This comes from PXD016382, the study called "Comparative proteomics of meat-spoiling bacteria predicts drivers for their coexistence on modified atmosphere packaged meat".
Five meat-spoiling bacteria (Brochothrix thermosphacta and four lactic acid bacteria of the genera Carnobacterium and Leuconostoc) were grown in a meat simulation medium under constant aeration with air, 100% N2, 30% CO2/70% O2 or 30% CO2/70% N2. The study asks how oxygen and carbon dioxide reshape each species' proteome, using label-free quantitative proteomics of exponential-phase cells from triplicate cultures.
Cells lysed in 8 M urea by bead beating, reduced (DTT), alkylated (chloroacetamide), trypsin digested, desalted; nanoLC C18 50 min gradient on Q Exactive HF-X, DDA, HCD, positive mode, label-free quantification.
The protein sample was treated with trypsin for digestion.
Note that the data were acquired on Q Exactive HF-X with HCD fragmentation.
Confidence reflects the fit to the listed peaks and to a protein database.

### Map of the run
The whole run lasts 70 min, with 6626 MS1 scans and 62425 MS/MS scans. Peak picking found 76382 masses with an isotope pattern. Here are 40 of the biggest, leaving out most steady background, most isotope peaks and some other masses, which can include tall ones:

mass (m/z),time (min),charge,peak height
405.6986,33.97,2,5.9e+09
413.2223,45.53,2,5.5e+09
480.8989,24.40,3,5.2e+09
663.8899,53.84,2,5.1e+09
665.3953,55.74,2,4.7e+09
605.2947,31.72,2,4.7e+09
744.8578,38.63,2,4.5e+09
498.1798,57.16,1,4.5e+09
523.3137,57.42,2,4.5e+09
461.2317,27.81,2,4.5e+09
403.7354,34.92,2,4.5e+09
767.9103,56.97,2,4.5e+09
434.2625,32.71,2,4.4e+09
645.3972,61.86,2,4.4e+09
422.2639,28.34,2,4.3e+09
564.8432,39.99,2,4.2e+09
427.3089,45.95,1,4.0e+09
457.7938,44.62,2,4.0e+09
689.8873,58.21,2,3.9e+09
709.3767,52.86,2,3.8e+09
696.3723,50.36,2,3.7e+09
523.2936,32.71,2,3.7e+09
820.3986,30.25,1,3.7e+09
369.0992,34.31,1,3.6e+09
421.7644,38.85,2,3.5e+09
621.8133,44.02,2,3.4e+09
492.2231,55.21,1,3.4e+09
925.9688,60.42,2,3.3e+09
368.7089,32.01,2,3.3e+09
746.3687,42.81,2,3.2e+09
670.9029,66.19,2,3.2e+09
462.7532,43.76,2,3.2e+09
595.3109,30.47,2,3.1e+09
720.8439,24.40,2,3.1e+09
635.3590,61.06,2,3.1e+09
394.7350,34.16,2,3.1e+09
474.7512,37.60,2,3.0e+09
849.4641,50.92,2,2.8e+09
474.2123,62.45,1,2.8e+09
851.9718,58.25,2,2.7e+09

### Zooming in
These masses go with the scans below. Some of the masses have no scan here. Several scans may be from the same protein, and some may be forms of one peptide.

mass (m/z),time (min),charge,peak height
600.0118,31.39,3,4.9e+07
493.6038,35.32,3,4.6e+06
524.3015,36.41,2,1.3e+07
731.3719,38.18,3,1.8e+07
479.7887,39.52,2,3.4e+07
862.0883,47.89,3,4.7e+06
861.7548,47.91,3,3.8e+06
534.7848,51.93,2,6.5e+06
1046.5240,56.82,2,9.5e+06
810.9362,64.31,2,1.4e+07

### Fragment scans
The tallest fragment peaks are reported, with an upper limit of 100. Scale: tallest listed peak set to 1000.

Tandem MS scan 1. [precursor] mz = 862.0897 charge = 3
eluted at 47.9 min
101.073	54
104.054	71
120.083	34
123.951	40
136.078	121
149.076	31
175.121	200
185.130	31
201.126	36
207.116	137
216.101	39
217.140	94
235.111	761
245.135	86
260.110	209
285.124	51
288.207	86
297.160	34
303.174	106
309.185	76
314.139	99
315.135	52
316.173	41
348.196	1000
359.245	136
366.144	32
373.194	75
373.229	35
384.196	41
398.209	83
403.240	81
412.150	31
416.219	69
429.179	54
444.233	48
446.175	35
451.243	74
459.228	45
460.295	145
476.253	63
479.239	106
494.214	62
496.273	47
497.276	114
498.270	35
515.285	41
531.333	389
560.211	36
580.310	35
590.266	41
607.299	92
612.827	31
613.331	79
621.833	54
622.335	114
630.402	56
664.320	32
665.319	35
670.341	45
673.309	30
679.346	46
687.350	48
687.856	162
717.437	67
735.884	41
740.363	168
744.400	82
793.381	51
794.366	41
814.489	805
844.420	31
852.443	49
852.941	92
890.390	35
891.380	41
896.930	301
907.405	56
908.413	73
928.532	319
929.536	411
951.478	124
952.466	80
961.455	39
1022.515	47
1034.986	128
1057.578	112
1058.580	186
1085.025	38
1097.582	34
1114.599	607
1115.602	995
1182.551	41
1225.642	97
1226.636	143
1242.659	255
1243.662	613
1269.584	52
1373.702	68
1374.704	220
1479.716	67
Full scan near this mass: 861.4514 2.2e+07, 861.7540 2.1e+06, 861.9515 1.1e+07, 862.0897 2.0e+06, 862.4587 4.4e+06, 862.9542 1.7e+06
Match: LSNTVFEPTDPLSC[+57.0215]APTENHPTR isolated at M+1
Chance of being right: 0.90
From: Serine hydrolase domain-containing protein (RAK27_01335, A0AAW9K1T9)
Peaks accounted for:
896.930	y16^2
175.121	y1
740.363	y13^2
1034.986	y18^2
951.478	y8
497.276	b5-18
607.299	y5-17
398.209	b4-18
416.219	b4
1479.716	y13
1269.584	y11
1022.515	y9
515.285	b5
1182.551	y10
961.455	y17^2
201.126	b2
373.229	y3
120.083	immonium F
297.160	b3-18

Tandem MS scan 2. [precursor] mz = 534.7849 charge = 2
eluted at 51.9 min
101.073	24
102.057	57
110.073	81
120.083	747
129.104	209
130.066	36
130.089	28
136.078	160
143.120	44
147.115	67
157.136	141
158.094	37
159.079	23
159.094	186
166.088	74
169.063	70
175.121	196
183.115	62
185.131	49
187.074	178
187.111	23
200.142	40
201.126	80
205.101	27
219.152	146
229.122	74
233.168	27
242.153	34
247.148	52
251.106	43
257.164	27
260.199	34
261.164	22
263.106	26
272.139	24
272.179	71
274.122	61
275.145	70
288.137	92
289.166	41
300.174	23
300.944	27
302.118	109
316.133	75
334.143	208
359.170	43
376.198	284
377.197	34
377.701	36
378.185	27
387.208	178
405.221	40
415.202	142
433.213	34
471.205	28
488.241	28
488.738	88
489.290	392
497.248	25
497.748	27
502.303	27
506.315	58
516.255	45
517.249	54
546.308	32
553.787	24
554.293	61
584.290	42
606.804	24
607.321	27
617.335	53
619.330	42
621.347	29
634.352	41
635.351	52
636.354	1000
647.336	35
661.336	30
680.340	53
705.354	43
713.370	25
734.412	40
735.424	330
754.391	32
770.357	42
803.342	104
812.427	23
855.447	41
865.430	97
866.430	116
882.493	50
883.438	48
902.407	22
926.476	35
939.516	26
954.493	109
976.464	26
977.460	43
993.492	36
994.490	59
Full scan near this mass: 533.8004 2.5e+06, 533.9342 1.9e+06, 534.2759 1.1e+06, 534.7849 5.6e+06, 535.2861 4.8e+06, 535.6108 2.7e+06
Match: EGFVFLSNR
Chance of being right: 0.99
From: Serine hydrolase domain-containing protein (RAK27_01335, A0AAW9K1T9)
Peaks accounted for:
636.354	y5
120.083	immonium F
735.424	y6
376.198	y3
334.143	b3
175.121	y1
187.074	b2
219.152	int FV-28
415.202	b4-18
201.126	int LS
316.133	b3-18
169.063	b2-18
183.115	int LS-18
102.057	a1
247.148	int FV
882.493	y7
359.170	y3-17
619.330	y5-17
289.166	y2
405.221	a4
158.094	y1-17
433.213	b4
233.168	int FL-28
205.101	int GF
939.516	y8
272.139	y2-17
159.079	a2
261.164	int FL

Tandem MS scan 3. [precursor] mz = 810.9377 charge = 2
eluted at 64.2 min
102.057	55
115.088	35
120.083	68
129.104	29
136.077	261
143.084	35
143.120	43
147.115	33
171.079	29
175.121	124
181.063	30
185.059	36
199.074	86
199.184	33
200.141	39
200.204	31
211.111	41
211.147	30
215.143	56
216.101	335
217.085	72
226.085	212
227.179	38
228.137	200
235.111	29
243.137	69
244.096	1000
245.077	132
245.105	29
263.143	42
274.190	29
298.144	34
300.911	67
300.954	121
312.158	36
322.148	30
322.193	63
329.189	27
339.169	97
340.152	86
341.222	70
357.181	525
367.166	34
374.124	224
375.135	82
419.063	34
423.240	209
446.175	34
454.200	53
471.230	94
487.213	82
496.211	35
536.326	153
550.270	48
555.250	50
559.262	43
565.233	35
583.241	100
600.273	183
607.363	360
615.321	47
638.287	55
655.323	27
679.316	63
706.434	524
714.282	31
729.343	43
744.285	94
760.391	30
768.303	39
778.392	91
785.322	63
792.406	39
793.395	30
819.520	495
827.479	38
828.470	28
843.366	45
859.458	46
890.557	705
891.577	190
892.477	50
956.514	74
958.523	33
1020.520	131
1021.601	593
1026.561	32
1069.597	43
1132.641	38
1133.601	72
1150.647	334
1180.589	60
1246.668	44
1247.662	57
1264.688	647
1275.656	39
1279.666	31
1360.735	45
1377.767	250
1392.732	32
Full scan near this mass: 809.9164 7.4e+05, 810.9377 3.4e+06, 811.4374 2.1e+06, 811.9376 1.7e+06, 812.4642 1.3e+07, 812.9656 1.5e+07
Match: NELNEMAIVALTFR
Chance of being right: 0.99
From: Gfo/Idh/MocA family oxidoreductase (RAK27_00995, A0AAW9K4H3)
Peaks accounted for:
244.096	b2
890.557	y8
1264.688	y11
1021.601	y9
357.181	b3
706.434	y6
819.520	y7
607.363	y5
216.101	a2
1150.647	y10
1377.767	y12
226.085	b2-18
423.240	y3
228.137	int LN
600.273	b5
536.326	y4
175.121	y1
583.241	b5-17
339.169	b3-18
471.230	b4
340.152	b3-17
243.137	int EL
120.083	immonium F
322.193	y2
785.322	b7-17
1247.662	y11-17
215.143	int LT
102.057	immonium E
454.200	b4-17
1360.735	y12-17
1246.668	y11-18
200.141	int LN-28
1132.641	y10-18
446.175	int NEMA
714.282	b6-17
329.189	a3

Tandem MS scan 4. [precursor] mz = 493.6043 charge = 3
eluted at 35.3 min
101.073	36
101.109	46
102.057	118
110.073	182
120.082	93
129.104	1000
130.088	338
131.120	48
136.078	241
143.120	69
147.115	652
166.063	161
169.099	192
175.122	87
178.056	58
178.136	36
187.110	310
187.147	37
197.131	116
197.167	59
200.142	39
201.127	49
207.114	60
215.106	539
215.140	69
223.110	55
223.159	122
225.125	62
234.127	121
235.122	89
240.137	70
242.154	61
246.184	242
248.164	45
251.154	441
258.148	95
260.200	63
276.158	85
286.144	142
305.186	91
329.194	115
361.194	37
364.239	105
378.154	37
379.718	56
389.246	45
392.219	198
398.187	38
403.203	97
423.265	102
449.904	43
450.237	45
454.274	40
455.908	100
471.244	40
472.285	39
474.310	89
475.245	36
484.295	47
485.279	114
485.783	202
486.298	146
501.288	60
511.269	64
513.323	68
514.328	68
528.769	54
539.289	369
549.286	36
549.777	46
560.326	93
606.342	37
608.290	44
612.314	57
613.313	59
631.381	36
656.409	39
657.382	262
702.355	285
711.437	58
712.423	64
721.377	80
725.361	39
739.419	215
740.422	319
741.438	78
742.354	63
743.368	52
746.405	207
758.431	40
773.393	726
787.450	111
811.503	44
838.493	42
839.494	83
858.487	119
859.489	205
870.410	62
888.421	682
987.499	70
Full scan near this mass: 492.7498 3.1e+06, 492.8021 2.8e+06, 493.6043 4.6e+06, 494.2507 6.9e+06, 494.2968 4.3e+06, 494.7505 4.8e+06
Match: LHLQNDTPHYLK
Chance of being right: 0.99
From: Serine hydrolase domain-containing protein (RAK27_01335, A0AAW9K1T9)
Peaks accounted for:
129.104	y1-18
147.115	y1
251.154	b2
130.088	y1-17
740.422	y6-18
657.382	y5
136.078	immonium Y
110.073	immonium H
223.159	a2
329.194	y5^2
364.239	b3
423.265	y3
455.908	y11^3
403.203	b7-17^2
560.326	y4
721.377	b6
987.499	y8
511.269	int PHYL
260.200	y2
379.718	y6^2
528.769	b9^2
549.777	y9-17^2
101.109	immonium K
758.431	y6
398.187	int PHY
361.194	b6^2
606.342	b5
101.073	immonium Q
Another precursor seems to contribute: VDAYFSGTK, charge 2, m/z 494.25; its peaks: b2 215.106, y2 248.164, b3 286.144, y3 305.186, y4 392.219, y5 539.289, y6 702.355, y7 773.393, y8 888.421

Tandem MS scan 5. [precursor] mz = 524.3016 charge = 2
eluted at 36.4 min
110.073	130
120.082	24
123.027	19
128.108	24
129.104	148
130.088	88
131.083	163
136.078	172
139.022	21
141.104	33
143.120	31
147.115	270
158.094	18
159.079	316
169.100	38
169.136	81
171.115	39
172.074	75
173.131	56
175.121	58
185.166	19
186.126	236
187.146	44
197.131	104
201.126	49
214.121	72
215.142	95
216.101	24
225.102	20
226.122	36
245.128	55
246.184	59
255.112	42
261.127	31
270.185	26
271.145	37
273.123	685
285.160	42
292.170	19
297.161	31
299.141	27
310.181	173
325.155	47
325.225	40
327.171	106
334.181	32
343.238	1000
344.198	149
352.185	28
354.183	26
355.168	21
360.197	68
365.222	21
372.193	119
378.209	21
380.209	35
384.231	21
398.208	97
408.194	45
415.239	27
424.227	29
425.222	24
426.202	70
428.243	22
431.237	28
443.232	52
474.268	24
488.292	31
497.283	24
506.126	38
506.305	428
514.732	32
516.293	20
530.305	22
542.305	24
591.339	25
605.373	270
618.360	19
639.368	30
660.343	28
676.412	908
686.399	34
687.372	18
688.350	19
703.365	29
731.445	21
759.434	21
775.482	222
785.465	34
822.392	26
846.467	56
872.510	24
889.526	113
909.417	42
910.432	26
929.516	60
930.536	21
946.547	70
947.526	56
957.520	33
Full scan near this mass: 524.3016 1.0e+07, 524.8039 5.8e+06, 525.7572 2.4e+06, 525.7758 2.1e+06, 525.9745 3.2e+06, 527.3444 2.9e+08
Match: TGNVAVYPVK
Chance of being right: 0.99
From: Serine hydrolase domain-containing protein (RAK27_01335, A0AAW9K1T9)
Peaks accounted for:
343.238	y3
676.412	y6
273.123	b3
506.305	y4
159.079	b2
605.373	y5
147.115	y1
186.126	int NV-28
775.482	y7
136.078	immonium Y
131.083	a2
344.198	a4
129.104	y1-18
372.193	b4
889.526	y8
197.131	int PV
130.088	y1-17
169.136	int PV-28
172.074	int GN
214.121	int NV
946.547	y9
426.202	b5-17
360.197	int VYP
929.516	y9-17
246.184	y2
245.128	a3
443.232	b5
255.112	b3-18
285.160	int NVA
171.115	int VA
271.145	int GNV
334.181	int AVY
261.127	int YP
488.292	y4-18
143.120	int VA-28
431.237	int AVYP
270.185	int VAV
354.183	b4-18
542.305	b6
425.222	b5-18
384.231	int NVAV
355.168	b4-17

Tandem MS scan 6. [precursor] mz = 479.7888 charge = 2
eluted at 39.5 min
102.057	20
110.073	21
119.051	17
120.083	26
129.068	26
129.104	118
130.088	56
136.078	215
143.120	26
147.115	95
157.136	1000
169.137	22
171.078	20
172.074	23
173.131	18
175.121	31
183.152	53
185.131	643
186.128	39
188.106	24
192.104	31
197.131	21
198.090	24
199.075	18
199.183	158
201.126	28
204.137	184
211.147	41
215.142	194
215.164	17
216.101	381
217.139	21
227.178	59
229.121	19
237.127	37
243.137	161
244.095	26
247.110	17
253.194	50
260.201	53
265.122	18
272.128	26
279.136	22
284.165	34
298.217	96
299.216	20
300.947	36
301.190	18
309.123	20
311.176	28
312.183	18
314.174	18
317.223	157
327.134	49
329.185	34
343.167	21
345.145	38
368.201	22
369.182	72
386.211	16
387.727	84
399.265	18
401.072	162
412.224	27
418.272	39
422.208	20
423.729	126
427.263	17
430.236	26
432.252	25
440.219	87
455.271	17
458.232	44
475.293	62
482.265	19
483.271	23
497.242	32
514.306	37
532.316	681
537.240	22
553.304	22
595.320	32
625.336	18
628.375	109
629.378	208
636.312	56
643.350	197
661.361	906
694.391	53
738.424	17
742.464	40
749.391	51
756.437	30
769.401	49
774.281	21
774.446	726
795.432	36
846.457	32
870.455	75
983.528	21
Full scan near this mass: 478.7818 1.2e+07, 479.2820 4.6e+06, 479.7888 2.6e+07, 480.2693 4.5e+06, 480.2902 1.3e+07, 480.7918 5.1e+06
Match: ALIEGGTLGK
Chance of being right: 0.99
From: Gfo/Idh/MocA family oxidoreductase (RAK27_00995, A0AAW9K4H3)
Peaks accounted for:
157.136	a2
661.361	y7
774.446	y8
532.316	y6
185.131	b2
216.101	int GGT
643.350	y7-18
215.142	int TL
204.137	y2
243.137	int IE
199.183	int LI-28
317.223	y3
129.104	y1-18
298.217	b3
147.115	y1
387.727	y8^2
475.293	y5
227.178	int LI
130.088	y1-17
186.128	y2-18
418.272	y4
345.145	int EGGT
514.306	y6-18
329.185	int GGTL
756.437	y8-18
244.095	int EGG
198.090	int GGT-18
197.131	int TL-18
102.057	immonium E
399.265	a4
427.263	b4

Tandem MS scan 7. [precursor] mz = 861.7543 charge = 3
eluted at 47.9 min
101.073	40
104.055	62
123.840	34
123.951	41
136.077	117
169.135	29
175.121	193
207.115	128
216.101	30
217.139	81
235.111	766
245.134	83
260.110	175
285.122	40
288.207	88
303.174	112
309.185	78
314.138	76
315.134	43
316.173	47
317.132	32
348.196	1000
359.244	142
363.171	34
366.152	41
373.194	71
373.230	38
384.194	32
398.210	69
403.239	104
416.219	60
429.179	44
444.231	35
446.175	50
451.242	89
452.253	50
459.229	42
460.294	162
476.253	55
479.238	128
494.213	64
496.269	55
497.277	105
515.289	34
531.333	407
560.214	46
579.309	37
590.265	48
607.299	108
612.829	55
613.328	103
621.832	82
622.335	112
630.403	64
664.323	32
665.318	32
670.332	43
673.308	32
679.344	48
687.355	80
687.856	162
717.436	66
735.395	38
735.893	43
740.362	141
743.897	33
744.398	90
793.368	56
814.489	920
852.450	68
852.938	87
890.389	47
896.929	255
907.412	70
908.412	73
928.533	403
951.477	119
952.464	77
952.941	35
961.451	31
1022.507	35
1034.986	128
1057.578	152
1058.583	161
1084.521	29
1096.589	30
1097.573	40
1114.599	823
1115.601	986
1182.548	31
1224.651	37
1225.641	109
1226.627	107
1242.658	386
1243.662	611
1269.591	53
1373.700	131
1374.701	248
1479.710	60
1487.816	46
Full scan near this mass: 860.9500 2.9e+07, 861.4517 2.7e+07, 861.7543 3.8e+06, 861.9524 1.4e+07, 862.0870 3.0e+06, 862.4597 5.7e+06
Match: LSNTVFEPTDPLSC[+57.0215]APTENHPTR
Chance of being right: 0.90
From: Serine hydrolase domain-containing protein (RAK27_01335, A0AAW9K1T9)
Peaks accounted for:
896.929	y16^2
175.121	y1
740.362	y13^2
1034.986	y18^2
951.477	y8
607.299	y5-17
497.277	b5-18
398.210	b4-18
1479.710	y13
416.219	b4
1269.591	y11
952.941	y17-17^2
1022.507	y9
515.289	b5
1182.548	y10
961.451	y17^2
1084.521	y19^2

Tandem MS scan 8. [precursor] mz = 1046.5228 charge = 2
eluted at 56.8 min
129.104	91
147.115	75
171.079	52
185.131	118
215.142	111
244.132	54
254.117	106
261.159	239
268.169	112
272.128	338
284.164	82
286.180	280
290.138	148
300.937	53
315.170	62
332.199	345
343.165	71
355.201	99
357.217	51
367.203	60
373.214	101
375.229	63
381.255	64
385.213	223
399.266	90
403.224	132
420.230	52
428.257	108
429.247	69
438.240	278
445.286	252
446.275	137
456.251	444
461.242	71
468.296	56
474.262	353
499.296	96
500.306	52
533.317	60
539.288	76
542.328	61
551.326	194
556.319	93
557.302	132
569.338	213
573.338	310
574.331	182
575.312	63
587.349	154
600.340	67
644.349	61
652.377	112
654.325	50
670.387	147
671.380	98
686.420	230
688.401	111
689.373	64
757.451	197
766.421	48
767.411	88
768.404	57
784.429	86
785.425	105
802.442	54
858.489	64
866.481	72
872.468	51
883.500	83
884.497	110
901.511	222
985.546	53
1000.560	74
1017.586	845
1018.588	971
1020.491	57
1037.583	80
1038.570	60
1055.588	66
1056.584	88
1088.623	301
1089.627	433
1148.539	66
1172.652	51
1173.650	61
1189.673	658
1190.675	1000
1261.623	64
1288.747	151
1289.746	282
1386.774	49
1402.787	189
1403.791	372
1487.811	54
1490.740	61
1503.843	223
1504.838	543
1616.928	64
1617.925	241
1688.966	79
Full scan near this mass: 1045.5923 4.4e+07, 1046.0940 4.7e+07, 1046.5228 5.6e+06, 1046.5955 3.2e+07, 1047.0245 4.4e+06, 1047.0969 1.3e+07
Match: AITMNATQLQEAMN[+0.9840]LAENK
Chance of being right: 0.75
From: Gfo/Idh/MocA family oxidoreductase (RAK27_00995, A0AAW9K4H3), if the peptide is right
Peaks accounted for:
286.180	b3
261.159	y2
574.331	y5
557.302	y5-17
185.131	b2
268.169	b3-18
556.319	y5-18
129.104	y1-18
147.115	y1
461.242	y4
1148.539	y10
1261.623	y11
1490.740	y13
244.132	y2-17

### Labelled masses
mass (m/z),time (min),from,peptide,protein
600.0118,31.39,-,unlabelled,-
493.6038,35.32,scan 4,LHLQNDTPHYLK,Serine hydrolase domain-containing protein (A0AAW9K1T9)
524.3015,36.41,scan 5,TGNVAVYPVK,Serine hydrolase domain-containing protein (A0AAW9K1T9)
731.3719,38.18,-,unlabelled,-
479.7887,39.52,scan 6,ALIEGGTLGK,Gfo/Idh/MocA family oxidoreductase (A0AAW9K4H3)
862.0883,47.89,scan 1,LSNTVFEPTDPLSC[+57.0215]APTENHPTR isolated at M+1,Serine hydrolase domain-containing protein (A0AAW9K1T9)
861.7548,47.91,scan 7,LSNTVFEPTDPLSC[+57.0215]APTENHPTR,Serine hydrolase domain-containing protein (A0AAW9K1T9)
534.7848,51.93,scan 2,EGFVFLSNR,Serine hydrolase domain-containing protein (A0AAW9K1T9)
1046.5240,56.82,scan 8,AITMNATQLQEAMN[+0.9840]LAENK (uncertain),"Gfo/Idh/MocA family oxidoreductase (A0AAW9K4H3), if the peptide is right"
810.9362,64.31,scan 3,NELNEMAIVALTFR,Gfo/Idh/MocA family oxidoreductase (A0AAW9K4H3)

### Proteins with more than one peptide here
- Scans 1, 2, 4, 5 and 7: 4 peptides of Serine hydrolase domain-containing protein (RAK27_01335, A0AAW9K1T9). These scans cover residues 36-45, 176-198 and 305-325 of its 344 residues.
- Scans 3 and 6: 2 peptides of Gfo/Idh/MocA family oxidoreductase (RAK27_00995, A0AAW9K4H3). These scans cover residues 135-144 and 217-230 of its 322 residues. Scan 8 may belong here too.